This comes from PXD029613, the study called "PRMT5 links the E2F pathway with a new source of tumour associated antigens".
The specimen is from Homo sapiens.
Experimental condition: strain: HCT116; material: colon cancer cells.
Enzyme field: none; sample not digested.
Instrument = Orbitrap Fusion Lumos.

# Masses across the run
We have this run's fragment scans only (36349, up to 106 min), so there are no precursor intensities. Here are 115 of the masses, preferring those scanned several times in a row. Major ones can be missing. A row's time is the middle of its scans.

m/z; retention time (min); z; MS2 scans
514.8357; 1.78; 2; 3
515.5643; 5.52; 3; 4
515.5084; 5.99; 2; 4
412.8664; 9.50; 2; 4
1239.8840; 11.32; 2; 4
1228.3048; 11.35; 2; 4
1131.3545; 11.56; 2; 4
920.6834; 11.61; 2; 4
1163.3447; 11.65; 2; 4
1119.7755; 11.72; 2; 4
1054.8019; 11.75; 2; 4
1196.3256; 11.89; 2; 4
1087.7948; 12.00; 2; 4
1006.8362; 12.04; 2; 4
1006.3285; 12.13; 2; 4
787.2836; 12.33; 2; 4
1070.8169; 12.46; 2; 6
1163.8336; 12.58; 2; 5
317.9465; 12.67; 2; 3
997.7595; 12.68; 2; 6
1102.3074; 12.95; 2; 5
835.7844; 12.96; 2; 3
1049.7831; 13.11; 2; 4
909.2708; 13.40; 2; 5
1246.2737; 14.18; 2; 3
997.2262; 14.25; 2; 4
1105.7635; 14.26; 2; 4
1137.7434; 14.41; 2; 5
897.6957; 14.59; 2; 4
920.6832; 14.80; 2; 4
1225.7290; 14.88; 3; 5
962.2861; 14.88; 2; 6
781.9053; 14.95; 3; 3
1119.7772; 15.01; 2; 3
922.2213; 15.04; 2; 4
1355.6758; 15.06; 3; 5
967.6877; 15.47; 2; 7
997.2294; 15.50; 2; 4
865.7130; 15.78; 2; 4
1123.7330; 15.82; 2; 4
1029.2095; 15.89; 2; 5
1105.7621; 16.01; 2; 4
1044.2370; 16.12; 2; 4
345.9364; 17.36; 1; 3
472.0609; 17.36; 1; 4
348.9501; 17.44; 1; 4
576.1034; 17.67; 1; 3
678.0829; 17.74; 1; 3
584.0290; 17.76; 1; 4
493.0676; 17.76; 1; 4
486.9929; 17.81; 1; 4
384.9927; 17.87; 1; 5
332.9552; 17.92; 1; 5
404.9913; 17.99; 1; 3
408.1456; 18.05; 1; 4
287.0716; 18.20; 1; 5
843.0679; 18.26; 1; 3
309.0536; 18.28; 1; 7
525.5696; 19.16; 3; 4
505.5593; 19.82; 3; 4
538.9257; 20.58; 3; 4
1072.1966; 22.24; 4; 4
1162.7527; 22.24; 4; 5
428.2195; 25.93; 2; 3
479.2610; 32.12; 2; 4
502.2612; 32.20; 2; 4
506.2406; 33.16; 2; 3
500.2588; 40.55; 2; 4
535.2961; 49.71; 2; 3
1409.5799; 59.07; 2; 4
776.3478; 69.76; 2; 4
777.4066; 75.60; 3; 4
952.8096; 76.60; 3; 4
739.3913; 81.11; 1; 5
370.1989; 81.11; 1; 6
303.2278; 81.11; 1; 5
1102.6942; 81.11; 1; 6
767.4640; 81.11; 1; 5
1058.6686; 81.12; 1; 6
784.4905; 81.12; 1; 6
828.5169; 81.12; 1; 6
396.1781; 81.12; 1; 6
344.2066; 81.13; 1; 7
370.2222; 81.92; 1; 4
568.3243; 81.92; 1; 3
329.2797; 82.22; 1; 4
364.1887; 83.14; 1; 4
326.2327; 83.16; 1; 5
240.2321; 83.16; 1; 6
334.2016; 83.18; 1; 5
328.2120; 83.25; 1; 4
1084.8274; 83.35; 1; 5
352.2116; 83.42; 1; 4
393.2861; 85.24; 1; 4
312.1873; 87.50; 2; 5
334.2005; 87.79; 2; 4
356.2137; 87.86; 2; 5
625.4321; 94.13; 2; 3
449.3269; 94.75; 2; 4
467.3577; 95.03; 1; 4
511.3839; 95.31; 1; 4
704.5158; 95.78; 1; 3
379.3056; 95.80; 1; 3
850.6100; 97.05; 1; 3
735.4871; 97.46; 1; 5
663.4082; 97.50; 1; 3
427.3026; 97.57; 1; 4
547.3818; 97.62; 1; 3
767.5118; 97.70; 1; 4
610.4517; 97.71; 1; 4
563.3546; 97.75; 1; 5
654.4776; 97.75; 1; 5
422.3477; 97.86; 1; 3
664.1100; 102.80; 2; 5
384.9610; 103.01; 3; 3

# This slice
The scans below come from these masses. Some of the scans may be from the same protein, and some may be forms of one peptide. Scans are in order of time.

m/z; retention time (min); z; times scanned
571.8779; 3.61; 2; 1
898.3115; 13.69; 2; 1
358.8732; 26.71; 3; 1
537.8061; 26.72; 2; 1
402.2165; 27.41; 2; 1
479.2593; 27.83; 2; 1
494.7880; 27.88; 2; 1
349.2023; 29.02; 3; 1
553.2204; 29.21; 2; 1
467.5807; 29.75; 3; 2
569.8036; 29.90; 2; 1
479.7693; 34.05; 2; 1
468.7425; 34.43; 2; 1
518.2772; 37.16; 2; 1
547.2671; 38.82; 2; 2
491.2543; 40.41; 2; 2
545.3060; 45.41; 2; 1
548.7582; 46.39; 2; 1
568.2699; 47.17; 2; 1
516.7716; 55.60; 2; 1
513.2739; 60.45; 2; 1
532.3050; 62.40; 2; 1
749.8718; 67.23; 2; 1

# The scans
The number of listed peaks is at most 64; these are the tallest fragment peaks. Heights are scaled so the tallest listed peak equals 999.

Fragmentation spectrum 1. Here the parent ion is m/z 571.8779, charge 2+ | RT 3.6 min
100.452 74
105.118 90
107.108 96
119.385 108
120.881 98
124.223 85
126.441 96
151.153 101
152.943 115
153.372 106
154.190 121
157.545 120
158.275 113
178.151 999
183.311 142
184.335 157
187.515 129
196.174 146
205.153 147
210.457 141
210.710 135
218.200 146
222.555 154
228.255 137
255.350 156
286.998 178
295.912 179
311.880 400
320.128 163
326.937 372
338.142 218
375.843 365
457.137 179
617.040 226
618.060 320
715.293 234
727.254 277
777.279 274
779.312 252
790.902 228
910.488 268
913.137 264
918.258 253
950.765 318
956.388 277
Fragment assignments: no assignments
First choice: unknown

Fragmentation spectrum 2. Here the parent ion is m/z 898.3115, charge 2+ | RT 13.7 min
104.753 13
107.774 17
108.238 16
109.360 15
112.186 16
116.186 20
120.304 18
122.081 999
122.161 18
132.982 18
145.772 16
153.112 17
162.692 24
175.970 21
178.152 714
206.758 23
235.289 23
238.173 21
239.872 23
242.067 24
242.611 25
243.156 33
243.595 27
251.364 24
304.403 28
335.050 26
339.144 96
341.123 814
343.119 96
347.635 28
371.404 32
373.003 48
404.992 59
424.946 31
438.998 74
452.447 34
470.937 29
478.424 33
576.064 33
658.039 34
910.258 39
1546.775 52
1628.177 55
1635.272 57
Fragment assignments: no assignments
First choice: unassigned

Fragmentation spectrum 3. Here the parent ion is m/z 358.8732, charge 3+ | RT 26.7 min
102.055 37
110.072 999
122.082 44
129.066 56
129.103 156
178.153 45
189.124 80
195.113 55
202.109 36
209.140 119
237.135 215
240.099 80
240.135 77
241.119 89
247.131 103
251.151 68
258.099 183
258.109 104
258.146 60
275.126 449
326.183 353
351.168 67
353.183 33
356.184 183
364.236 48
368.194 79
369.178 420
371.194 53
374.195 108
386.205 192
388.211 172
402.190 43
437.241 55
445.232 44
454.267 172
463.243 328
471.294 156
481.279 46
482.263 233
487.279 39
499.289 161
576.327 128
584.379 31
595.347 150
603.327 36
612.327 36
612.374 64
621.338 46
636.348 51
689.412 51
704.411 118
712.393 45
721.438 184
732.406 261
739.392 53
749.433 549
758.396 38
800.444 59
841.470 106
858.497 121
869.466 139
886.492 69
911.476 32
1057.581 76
Fragment assignments: 189.12 -> y2 +VA, 326.18 -> y3 +H, 463.24 -> y4 +H, 576.33 -> y5 +I, 689.41 -> y6 +I, 258.15 -> b2 +KE, 386.21 -> b3 +Q, 499.29 -> b4 +I, 612.37 -> b5 +I, 749.43 -> b6 +H, 886.49 -> b7 +H, 445.23 -> y4-H2O, 800.44 -> y7-NH3, 240.14 -> b2-H2O, 241.12 -> b2-NH3, 368.19 -> b3-H2O, 369.18 -> b3-NH3, 481.28 -> b4-H2O, 482.26 -> b4-NH3, 595.35 -> b5-NH3, 732.41 -> b6-NH3, 869.47 -> b7-NH3, 471.29 -> a4, 584.38 -> a5, 721.44 -> a6, 858.50 -> a7, 209.14 -> HV-CO internal, 237.14 -> HV internal, 240.10 -> EQ-H2O internal, 247.13 -> HH-CO internal, 251.15 -> IH internal, 258.11 -> EQ internal, 275.13 -> HH internal, 353.18 -> EQI-H2O internal, 364.24 -> IIH internal, 371.19 -> EQI internal, 374.20 -> HHV internal, 388.21 -> IHH internal, 487.28 -> IHHV internal, 102.06 -> immonium E, 110.07 -> immonium H
First choice: KEQIIHHVA, firm

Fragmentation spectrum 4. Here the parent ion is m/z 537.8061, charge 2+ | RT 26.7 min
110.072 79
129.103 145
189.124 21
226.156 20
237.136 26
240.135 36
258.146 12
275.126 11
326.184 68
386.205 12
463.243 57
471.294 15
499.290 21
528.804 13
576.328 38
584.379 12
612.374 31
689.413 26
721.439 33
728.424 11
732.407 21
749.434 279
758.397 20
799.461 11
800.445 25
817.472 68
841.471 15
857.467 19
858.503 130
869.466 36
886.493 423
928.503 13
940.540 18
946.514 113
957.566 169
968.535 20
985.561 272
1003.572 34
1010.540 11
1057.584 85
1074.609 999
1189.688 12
Same neutral mass as scan 3, in a different charge state and at about the same time. The peaks in common include that scan's b5, b6, b7, y2, y3, y4, y5 and y6.
Fragment assignments: 189.12 -> y2 +VA, 326.18 -> y3 +H, 463.24 -> y4 +H, 576.33 -> y5 +I, 689.41 -> y6 +I, 817.47 -> y7 +Q, 946.51 -> y8 +E, 258.15 -> b2 +KE, 386.21 -> b3 +Q, 499.29 -> b4 +I, 612.37 -> b5 +I, 749.43 -> b6 +H, 886.49 -> b7 +H, 985.56 -> b8 +V, 800.45 -> y7-NH3, 928.50 -> y8-H2O, 240.14 -> b2-H2O, 732.41 -> b6-NH3, 869.47 -> b7-NH3, 968.54 -> b8-NH3, 471.29 -> a4, 584.38 -> a5, 721.44 -> a6, 858.50 -> a7, 957.57 -> a8, 528.80 -> p-H2O++, 1074.61 -> p, 237.14 -> HV internal, 275.13 -> HH internal, 110.07 -> immonium H
First choice: KEQIIHHVA, firm

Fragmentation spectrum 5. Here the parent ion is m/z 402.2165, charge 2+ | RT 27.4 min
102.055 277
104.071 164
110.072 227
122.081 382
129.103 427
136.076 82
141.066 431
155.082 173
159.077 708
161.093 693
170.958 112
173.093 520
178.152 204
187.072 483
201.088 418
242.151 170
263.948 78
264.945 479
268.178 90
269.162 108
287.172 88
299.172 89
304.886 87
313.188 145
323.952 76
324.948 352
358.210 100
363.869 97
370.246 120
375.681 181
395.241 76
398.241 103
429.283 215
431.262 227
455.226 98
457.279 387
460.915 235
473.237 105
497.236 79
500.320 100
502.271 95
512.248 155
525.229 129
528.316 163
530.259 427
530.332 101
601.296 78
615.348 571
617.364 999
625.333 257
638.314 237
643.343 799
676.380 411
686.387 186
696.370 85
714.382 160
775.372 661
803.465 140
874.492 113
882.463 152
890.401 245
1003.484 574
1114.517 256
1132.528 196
Fragment assignments: 161.09 -> y2 +AA, 530.33 -> y6, 617.36 -> y7 +S, 187.07 -> b2 +GE, 473.24 -> b5 +SKA, 530.26 -> b6 +G, 643.34 -> b7 +I, 714.38 -> b8 +A, 313.19 -> y4-H2O, 455.23 -> b5-H2O, 512.25 -> b6-H2O, 625.33 -> b7-H2O, 696.37 -> b8-H2O, 159.08 -> a2, 615.35 -> a7, 686.39 -> a8, 242.15 -> AGI internal, 269.16 -> SKA-H2O internal, 287.17 -> SKA internal, 370.25 -> KAGI internal, 102.06 -> immonium E
First choice: GESKAGIAA, firm

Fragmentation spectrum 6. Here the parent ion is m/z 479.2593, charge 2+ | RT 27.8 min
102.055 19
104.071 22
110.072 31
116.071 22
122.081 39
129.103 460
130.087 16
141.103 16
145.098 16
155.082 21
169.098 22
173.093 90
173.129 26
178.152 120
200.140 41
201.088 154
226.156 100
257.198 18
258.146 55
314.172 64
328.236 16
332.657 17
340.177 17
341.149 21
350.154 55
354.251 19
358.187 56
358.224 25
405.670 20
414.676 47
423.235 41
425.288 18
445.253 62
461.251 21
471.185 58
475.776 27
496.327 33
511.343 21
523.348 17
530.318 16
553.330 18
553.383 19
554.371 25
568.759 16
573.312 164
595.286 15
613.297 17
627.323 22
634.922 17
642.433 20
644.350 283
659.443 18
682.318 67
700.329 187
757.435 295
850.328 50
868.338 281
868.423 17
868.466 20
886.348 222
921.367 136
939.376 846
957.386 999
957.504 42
Fragment assignments: 445.25 -> y4, 573.31 -> y5 +Q, 644.35 -> y6 +A, 757.44 -> y7 +L, 201.09 -> b2 +AE, 314.17 -> b3 +L, 868.47 -> b8, 627.32 -> y6-NH3, 173.09 -> a2, 102.06 -> immonium E
First choice: AELAQQRAA, firm

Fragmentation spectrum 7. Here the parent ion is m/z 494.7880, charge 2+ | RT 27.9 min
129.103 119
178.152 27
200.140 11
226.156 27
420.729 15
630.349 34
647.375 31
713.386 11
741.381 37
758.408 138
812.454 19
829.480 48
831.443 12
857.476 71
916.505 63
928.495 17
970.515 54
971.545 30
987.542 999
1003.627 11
Fragment assignments: 630.35 -> b5, 758.41 -> b6 +Q, 857.48 -> b7 +V, 741.38 -> b6-NH3, 420.73 -> b7-NH3++, 829.48 -> a7
First choice: KNHLHQVL, good

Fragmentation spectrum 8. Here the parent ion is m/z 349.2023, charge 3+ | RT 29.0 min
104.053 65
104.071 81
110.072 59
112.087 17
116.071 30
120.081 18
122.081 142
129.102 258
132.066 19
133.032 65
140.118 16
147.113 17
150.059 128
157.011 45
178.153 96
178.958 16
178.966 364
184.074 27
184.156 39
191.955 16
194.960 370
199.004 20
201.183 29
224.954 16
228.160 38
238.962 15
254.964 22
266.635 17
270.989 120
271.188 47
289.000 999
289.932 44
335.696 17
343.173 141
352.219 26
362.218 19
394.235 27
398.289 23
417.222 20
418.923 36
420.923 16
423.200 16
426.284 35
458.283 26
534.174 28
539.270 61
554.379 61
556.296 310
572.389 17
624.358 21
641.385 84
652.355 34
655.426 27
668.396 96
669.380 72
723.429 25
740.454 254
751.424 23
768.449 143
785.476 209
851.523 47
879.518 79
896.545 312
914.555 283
Fragment assignments: 150.06 -> y1 +M, 352.22 -> y6++, 343.17 -> b3 +RAD, 556.30 -> b5 +GR, 669.38 -> b6 +I, 768.45 -> b7 +V, 896.55 -> b8 +K, 539.27 -> b5-NH3, 652.36 -> b6-NH3, 751.42 -> b7-NH3, 879.52 -> b8-NH3, 641.39 -> a6, 740.45 -> a7, 426.28 -> GRIV internal, 104.05 -> immonium M, 112.09 -> immonium R-NH3
First choice: RADGRIVKM, good

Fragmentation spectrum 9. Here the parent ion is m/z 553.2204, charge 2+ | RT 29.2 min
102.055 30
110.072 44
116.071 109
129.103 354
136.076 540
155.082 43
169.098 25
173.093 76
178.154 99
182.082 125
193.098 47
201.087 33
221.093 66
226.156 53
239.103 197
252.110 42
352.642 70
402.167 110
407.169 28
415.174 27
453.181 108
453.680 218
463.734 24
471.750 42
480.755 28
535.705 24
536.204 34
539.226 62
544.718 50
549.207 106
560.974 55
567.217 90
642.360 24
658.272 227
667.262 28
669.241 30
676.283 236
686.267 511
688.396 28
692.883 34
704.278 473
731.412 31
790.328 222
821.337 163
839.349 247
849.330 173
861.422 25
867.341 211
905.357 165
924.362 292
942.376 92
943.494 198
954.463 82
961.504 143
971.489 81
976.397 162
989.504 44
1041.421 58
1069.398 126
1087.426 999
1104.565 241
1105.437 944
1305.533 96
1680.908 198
Fragment assignments: 182.08 -> y1 +Y, 239.10 -> y2 +G, 402.17 -> y3 +Y, 539.23 -> y4 +H, 790.33 -> y6 +HN, 905.36 -> y7 +D, 976.40 -> y8 +A, 201.09 -> b2 +EA, 567.22 -> b5 +DHN, 704.28 -> b6 +H, 352.64 -> b6++, 867.34 -> b7 +Y, 924.36 -> b8 +G, 221.09 -> y2-H2O, 549.21 -> b5-H2O, 686.27 -> b6-H2O, 849.33 -> b7-H2O, 453.68 -> b8-H2O++, 102.06 -> a1, 173.09 -> a2, 676.28 -> a6, 839.35 -> a7, 1105.44 -> p, 252.11 -> HN internal, 415.17 -> NHY internal, 110.07 -> immonium H, 136.08 -> immonium Y
First choice: EADHNHYGY, good

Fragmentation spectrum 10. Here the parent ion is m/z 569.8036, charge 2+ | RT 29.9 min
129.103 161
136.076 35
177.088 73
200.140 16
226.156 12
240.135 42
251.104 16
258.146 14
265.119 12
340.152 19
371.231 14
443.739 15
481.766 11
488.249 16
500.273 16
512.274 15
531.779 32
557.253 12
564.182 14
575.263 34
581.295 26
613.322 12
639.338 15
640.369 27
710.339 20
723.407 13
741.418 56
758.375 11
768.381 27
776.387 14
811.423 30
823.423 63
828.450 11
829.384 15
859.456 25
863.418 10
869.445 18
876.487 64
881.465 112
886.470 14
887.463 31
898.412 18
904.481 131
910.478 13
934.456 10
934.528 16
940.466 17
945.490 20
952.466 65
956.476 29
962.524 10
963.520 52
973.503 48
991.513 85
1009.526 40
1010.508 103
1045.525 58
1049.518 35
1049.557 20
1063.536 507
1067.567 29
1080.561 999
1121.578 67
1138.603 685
Fragment assignments: 639.34 -> y5, 768.38 -> y6 +E, 881.47 -> y7 +L, 1010.51 -> y8 +E, 258.15 -> b2 +KE, 371.23 -> b3 +L, 500.27 -> b4 +E, 240.14 -> b2-H2O, 1138.60 -> p, 136.08 -> immonium Y
First choice: KELEKSLEY, good

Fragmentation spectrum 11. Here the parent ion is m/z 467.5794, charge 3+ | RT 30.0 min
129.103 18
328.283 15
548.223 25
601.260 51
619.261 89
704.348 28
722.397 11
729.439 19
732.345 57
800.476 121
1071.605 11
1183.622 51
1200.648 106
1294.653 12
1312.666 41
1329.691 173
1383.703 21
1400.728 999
Fragment assignments: 800.48 -> y7, 1071.61 -> y9 +RD, 1200.65 -> y10 +E, 1329.69 -> y11 +E, 601.26 -> b5, 1183.62 -> y10-NH3, 1312.67 -> y11-NH3, 1294.65 -> b11-NH3, 1400.73 -> p
First choice: AEERDVGRLREA, good

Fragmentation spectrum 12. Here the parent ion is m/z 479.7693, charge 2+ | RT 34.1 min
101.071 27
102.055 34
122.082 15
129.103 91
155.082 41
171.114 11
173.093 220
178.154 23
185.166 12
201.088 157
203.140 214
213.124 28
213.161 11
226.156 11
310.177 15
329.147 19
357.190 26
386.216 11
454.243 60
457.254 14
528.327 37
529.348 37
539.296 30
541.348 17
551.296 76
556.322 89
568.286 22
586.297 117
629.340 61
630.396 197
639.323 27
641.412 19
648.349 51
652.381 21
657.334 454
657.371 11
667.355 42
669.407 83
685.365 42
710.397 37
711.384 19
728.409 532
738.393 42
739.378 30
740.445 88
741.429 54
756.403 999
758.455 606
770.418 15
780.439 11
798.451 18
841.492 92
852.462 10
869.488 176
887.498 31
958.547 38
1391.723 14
Fragment assignments: 203.14 -> y2 +LA, 529.35 -> y5 +RAV, 630.40 -> y6 +T, 758.46 -> y7 +Q, 887.50 -> y8 +E, 201.09 -> b2 +AE, 329.15 -> b3 +Q, 586.30 -> b5 +TR, 657.33 -> b6 +A, 756.40 -> b7 +V, 869.49 -> b8 +L, 740.45 -> y7-H2O, 741.43 -> y7-NH3, 568.29 -> b5-H2O, 639.32 -> b6-H2O, 738.39 -> b7-H2O, 739.38 -> b7-NH3, 852.46 -> b8-NH3, 173.09 -> a2, 629.34 -> a6, 728.41 -> a7, 841.49 -> a8, 171.11 -> AV internal, 185.17 -> VL-CO internal, 213.16 -> VL internal, 386.22 -> QTR internal, 457.25 -> QTRA internal, 101.07 -> immonium Q, 102.06 -> immonium E
First choice: AEQTRAVLA, firm

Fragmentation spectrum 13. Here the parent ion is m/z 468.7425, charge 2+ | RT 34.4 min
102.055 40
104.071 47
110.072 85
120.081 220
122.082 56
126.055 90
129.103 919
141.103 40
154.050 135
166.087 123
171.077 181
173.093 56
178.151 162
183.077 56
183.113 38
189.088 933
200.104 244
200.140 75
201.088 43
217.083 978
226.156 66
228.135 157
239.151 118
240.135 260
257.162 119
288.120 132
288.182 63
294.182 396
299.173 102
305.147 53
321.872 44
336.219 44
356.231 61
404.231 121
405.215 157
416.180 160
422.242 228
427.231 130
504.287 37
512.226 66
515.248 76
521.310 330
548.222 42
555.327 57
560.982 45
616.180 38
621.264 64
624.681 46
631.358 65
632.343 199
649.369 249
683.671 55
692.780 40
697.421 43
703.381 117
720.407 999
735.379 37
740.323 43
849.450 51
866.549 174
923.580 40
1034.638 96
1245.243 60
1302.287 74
Fragment assignments: 166.09 -> y1 +F, 294.18 -> y2 +K, 422.24 -> y3 +Q, 521.31 -> y4 +V, 649.37 -> y5 +Q, 720.41 -> y6 +A, 849.45 -> y7 +E, 217.08 -> b2 +SE, 288.12 -> b3 +A, 416.18 -> b4 +Q, 515.25 -> b5 +V, 404.23 -> y3-H2O, 405.22 -> y3-NH3, 504.29 -> y4-NH3, 632.34 -> y5-NH3, 703.38 -> y6-NH3, 189.09 -> a2, 173.09 -> EA-CO internal, 183.08 -> EA-H2O internal, 200.10 -> AQ internal, 200.14 -> QV-CO internal, 201.09 -> EA internal, 228.14 -> QV internal, 257.16 -> QK internal, 299.17 -> AQV internal, 356.23 -> VQK internal, 427.23 -> AQVQ internal, 102.06 -> immonium E, 120.08 -> immonium F
First choice: SEAQVQKF, firm

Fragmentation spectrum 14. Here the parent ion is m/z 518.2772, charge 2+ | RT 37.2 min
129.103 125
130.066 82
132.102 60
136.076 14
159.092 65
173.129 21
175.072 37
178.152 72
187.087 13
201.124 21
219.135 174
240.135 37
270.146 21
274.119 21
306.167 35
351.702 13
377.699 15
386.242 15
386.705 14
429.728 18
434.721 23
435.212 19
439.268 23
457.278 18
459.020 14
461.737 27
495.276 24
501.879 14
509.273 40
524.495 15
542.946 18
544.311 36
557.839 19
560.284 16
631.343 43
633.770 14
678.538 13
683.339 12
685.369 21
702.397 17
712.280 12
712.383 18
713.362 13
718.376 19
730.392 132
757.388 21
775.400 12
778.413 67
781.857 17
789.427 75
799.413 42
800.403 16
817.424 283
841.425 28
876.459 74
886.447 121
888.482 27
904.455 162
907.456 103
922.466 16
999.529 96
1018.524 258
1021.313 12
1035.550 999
Fragment assignments: 132.10 -> y1 +L, 219.14 -> y2 +S, 306.17 -> y3 +S, 778.41 -> y7, 907.46 -> y8 +E, 386.24 -> b3 +KEK, 457.28 -> b4 +A, 544.31 -> b5 +S, 730.39 -> b6 +W, 817.42 -> b7 +S, 904.46 -> b8 +S, 201.12 -> y2-H2O, 240.14 -> b2-H2O, 439.27 -> b4-H2O, 712.38 -> b6-H2O, 713.36 -> b6-NH3, 799.41 -> b7-H2O, 800.40 -> b7-NH3, 886.45 -> b8-H2O, 702.40 -> a6, 789.43 -> a7, 876.46 -> a8, 509.27 -> p-H2O++, 1035.55 -> p, 159.09 -> immonium W
First choice: KEKASWSSL, firm

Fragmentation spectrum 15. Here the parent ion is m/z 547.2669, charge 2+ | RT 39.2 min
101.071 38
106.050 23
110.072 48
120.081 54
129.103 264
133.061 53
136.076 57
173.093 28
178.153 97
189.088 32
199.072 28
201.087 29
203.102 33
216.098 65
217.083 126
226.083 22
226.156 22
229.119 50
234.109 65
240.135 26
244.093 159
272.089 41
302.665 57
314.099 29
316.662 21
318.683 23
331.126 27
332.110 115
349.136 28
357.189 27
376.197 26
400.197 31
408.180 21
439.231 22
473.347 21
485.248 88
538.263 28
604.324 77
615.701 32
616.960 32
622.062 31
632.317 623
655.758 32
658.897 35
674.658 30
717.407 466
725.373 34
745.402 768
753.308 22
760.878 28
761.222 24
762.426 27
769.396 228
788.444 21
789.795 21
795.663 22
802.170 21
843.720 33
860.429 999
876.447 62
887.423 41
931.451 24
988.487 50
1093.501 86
Fragment assignments: 106.05 -> y1 +S, 234.11 -> y2 +Q, 349.14 -> y3 +D, 201.09 -> b2 +AE, 357.19 -> b3 +R, 485.25 -> b5 +GA, 632.32 -> b6 +F, 316.66 -> b6++, 745.40 -> b7 +I, 860.43 -> b8 +D, 988.49 -> b9 +Q, 216.10 -> y2-H2O, 217.08 -> y2-NH3, 331.13 -> y3-H2O, 332.11 -> y3-NH3, 173.09 -> a2, 604.32 -> a6, 717.41 -> a7, 538.26 -> p-H2O++, 229.12 -> ID internal, 244.09 -> DQ internal, 101.07 -> immonium Q, 120.08 -> immonium F
First choice: AERGAFIDQS, firm

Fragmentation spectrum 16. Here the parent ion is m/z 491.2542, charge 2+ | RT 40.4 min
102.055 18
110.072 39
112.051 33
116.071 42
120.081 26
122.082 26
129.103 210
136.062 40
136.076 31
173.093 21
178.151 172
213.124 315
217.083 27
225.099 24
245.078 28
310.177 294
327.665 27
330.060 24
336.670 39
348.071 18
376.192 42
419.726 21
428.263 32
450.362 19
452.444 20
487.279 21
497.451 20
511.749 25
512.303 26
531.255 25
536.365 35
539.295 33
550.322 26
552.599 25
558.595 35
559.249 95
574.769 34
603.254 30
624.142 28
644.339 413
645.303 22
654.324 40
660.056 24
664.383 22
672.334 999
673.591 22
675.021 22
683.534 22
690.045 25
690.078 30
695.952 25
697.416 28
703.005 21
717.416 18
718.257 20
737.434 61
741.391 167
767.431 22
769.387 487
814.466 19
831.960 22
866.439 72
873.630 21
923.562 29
Fragment assignments: 116.07 -> y1 +P, 213.12 -> y2 +P, 310.18 -> y3 +P, 737.43 -> y7, 245.08 -> b2 +DE, 559.25 -> b5 +ARS, 672.33 -> b6 +L, 336.67 -> b6++, 769.39 -> b7 +P, 866.44 -> b8 +P, 654.32 -> b6-H2O, 327.67 -> b6-H2O++, 376.19 -> b7-H2O++, 217.08 -> a2, 531.26 -> a5, 644.34 -> a6, 741.39 -> a7, 428.26 -> ARSL internal, 102.06 -> immonium E
First choice: DEARSLPPP, firm

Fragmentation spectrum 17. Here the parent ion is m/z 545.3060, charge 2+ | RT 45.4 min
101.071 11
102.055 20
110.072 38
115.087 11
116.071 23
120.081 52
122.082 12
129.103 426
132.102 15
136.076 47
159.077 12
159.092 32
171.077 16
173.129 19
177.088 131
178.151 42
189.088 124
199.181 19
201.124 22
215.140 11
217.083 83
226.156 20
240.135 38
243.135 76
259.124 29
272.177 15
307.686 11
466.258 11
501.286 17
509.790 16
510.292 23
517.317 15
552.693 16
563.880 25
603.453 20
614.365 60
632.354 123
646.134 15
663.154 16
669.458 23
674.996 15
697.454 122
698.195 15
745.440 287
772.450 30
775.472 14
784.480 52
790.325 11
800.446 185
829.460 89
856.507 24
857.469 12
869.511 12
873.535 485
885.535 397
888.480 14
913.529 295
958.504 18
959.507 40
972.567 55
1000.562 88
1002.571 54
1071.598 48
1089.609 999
Fragment assignments: 177.09 -> y2 +SA, 632.35 -> y5 +RWI, 745.44 -> y6 +L, 873.54 -> y7 +K, 1002.57 -> y8 +E, 217.08 -> b2 +SE, 614.37 -> b5 +KLR, 307.69 -> b5++, 800.45 -> b6 +W, 913.53 -> b7 +I, 1000.56 -> b8 +S, 159.08 -> y2-H2O, 856.51 -> y7-NH3, 189.09 -> a2, 772.45 -> a6, 885.54 -> a7, 972.57 -> a8, 1089.61 -> p, 102.06 -> immonium E, 159.09 -> immonium W
First choice: SEKLRWISA, firm

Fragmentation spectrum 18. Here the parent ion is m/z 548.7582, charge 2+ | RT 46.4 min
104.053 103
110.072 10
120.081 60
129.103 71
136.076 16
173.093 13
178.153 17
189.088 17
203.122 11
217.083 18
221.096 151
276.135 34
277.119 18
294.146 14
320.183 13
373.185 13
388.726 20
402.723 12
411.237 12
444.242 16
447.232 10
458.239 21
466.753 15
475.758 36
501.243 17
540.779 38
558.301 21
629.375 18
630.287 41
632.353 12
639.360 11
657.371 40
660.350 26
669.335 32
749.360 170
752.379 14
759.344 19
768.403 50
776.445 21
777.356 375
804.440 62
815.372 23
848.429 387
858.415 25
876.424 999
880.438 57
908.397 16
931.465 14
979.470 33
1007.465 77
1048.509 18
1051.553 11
Fragment assignments: 221.10 -> y2 +MA, 752.38 -> y6, 880.44 -> y7 +Q, 217.08 -> b2 +SE, 501.24 -> b4 +QR, 630.29 -> b5 +E, 777.36 -> b6 +F, 876.42 -> b7 +V, 1007.47 -> b8 +M, 759.34 -> b6-H2O, 858.42 -> b7-H2O, 189.09 -> a2, 749.36 -> a6, 848.43 -> a7, 979.47 -> a8, 277.12 -> EF internal, 104.05 -> immonium M, 120.08 -> immonium F
First choice: SEQREFVMA, firm

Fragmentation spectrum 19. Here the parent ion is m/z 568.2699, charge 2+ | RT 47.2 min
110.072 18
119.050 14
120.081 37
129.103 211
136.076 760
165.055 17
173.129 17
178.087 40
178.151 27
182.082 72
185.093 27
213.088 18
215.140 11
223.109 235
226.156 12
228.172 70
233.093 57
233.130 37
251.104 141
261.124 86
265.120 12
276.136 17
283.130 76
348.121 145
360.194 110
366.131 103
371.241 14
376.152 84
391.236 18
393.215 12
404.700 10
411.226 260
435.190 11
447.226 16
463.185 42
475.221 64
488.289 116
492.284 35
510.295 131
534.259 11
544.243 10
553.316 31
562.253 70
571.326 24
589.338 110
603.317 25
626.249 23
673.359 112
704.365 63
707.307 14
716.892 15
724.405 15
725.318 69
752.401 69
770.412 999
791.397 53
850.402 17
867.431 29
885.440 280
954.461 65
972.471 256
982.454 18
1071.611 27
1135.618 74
Fragment assignments: 182.08 -> y1 +Y, 283.13 -> y2 +T, 411.23 -> y3 +K, 510.30 -> y4 +V, 673.36 -> y5 +Y, 770.41 -> y6 +P, 885.44 -> y7 +D, 972.47 -> y8 +S, 251.10 -> b2 +YS, 366.13 -> b3 +D, 463.19 -> b4 +P, 626.25 -> b5 +Y, 725.32 -> b6 +V, 954.46 -> b8 +KT, 265.12 -> y2-H2O, 393.22 -> y3-H2O, 492.28 -> y4-H2O, 752.40 -> y6-H2O, 867.43 -> y7-H2O, 233.09 -> b2-H2O, 348.12 -> b3-H2O, 707.31 -> b6-H2O, 223.11 -> a2, 435.19 -> a4, 185.09 -> DP-CO internal, 213.09 -> DP internal, 228.17 -> VK internal, 233.13 -> PY-CO internal, 261.12 -> PY internal, 360.19 -> PYV internal, 376.15 -> DPY internal, 391.24 -> YVK internal, 475.22 -> DPYV internal, 488.29 -> PYVK internal, 589.34 -> PYVKT internal, 136.08 -> immonium Y
First choice: YSDPYVKTY, firm

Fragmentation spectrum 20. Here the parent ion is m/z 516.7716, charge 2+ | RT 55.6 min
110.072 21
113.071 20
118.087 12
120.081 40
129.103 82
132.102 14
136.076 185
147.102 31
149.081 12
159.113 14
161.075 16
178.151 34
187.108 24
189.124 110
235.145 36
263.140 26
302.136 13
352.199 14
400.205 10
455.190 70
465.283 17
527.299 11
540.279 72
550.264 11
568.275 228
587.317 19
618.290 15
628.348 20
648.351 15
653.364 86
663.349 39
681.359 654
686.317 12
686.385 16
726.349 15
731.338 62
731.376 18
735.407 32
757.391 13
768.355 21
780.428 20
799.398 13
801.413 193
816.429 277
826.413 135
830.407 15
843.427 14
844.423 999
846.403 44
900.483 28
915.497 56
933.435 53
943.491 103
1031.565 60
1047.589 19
Fragment assignments: 189.12 -> y2 +VA, 455.19 -> b4, 568.28 -> b5 +L, 681.36 -> b6 +L, 844.42 -> b7 +Y, 943.49 -> b8 +V, 550.26 -> b5-H2O, 663.35 -> b6-H2O, 826.41 -> b7-H2O, 540.28 -> a5, 653.36 -> a6, 816.43 -> a7, 915.50 -> a8, 235.15 -> YV-CO internal, 263.14 -> YV internal, 352.20 -> THL internal, 465.28 -> THLL internal, 527.30 -> HLLY internal, 110.07 -> immonium H, 136.08 -> immonium Y
First choice: SETHLLYVA, firm

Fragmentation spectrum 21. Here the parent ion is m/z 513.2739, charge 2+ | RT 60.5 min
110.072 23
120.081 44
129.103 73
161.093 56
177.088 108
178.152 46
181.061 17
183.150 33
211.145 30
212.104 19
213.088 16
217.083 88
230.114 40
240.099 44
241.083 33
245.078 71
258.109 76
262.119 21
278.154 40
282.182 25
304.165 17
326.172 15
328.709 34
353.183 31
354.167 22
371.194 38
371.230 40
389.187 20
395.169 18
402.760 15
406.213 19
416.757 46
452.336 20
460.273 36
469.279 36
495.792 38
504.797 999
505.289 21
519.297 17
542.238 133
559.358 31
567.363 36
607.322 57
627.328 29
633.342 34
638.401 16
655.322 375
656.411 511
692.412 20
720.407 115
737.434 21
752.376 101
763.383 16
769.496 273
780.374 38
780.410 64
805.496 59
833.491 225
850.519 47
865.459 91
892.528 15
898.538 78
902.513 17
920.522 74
Fragment assignments: 161.09 -> y2 +AA, 371.23 -> y4 +PI, 395.17 -> b3 +HEQ, 542.24 -> b4 +F, 655.32 -> b5 +I, 752.38 -> b6 +P, 865.46 -> b7 +I, 627.33 -> a5, 110.07 -> immonium H, 120.08 -> immonium F
First choice: HEQFIPIAA, firm
Further peaks fit a co-eluting peptide: QELPRLLSA [z=2] - 177.09 -> y2, 258.11 -> b2, 371.19 -> b3, 559.36 -> y5, 656.41 -> y6, 737.43 -> b6, 769.50 -> y7, 850.52 -> b7, 898.54 -> y8

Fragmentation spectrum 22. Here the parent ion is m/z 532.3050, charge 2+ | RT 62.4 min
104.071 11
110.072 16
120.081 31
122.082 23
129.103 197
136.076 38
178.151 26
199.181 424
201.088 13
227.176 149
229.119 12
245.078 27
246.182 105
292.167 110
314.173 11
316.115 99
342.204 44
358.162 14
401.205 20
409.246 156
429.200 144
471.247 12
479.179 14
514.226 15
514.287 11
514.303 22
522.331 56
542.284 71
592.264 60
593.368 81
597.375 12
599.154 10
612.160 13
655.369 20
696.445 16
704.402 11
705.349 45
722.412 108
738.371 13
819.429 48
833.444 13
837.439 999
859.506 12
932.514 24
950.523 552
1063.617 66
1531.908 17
Fragment assignments: 246.18 -> y2 +KV, 409.25 -> y3 +Y, 522.33 -> y4 +I, 593.37 -> y5 +A, 722.41 -> y6 +E, 837.44 -> y7 +D, 950.52 -> y8 +L, 227.18 -> b2 +IL, 342.20 -> b3 +D, 471.25 -> b4 +E, 542.28 -> b5 +A, 655.37 -> b6 +I, 704.40 -> y6-H2O, 819.43 -> y7-H2O, 932.51 -> y8-H2O, 199.18 -> a2, 514.29 -> a5, 201.09 -> EA internal, 229.12 -> LD internal, 245.08 -> DE internal, 292.17 -> YK internal, 314.17 -> EAI internal, 316.12 -> DEA internal, 358.16 -> LDE internal, 429.20 -> LDEA internal, 136.08 -> immonium Y
First choice: ILDEAIYKV, firm

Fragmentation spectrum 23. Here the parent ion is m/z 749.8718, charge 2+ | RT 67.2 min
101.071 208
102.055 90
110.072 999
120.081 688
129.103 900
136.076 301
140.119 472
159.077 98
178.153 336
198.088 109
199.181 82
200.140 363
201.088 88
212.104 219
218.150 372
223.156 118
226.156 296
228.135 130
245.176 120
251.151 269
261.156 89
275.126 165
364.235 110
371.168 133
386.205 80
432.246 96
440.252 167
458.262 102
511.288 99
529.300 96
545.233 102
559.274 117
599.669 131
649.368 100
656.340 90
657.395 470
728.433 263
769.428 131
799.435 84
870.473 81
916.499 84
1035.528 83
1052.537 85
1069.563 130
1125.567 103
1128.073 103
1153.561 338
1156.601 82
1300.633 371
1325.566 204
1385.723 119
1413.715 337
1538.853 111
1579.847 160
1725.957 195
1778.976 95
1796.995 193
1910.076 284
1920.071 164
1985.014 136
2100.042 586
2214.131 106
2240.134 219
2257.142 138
Fragment assignments: no assignments
First choice: unknown

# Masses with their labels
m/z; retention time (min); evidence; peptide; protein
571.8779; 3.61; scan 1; unknown; -
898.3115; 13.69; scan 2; unknown; -
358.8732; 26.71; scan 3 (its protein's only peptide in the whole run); KEQIIHHVA; CERS2 (rests on one peptide)
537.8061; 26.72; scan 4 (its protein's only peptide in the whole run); KEQIIHHVA; CERS2 (rests on one peptide)
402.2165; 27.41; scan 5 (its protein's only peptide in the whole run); GESKAGIAA; ZNF516 (rests on one peptide)
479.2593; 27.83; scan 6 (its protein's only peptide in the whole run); AELAQQRAA; SLC27A3 (rests on one peptide)
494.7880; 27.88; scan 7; KNHLHQVL; IQCD
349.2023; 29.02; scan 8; RADGRIVKM; PSMD12
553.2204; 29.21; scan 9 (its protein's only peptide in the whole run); EADHNHYGY; PLPP2 (rests on one peptide)
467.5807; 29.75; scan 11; AEERDVGRLREA; DOHH
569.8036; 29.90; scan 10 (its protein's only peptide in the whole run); KELEKSLEY; ENO4 (rests on one peptide)
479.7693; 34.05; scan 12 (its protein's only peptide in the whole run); AEQTRAVLA; NT5DC3 (rests on one peptide)
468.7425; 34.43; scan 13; SEAQVQKF; PRRC2C
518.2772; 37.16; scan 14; KEKASWSSL; COX4I1
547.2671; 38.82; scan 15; AERGAFIDQS; RRM1
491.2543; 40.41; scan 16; DEARSLPPP; NDUFC2 (or a close relative)
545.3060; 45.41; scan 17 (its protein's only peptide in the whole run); SEKLRWISA; ARHGEF5 (rests on one peptide)
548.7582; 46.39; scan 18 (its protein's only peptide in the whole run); SEQREFVMA; ARHGAP18 (rests on one peptide)
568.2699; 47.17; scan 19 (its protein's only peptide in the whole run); YSDPYVKTY; DOC2A (or a close relative) (rests on one peptide)
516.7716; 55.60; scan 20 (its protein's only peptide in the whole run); SETHLLYVA; APEH (rests on one peptide)
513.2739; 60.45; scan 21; HEQFIPIAA; PRRC2C
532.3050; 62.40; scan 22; ILDEAIYKV; IQCD
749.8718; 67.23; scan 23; unknown; -

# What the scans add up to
- Scans 7 and 22: 2 peptides of Dynein regulatory complex protein 10 (IQCD, Q96DY2). These scans cover residues 55-63 and 255-262 of its 449 residues.
- Scans 13 and 21: 2 peptides of Protein PRRC2C (PRRC2C, Q9Y520). These scans cover residues 867-874 and 1394-1402 of its 2896 residues.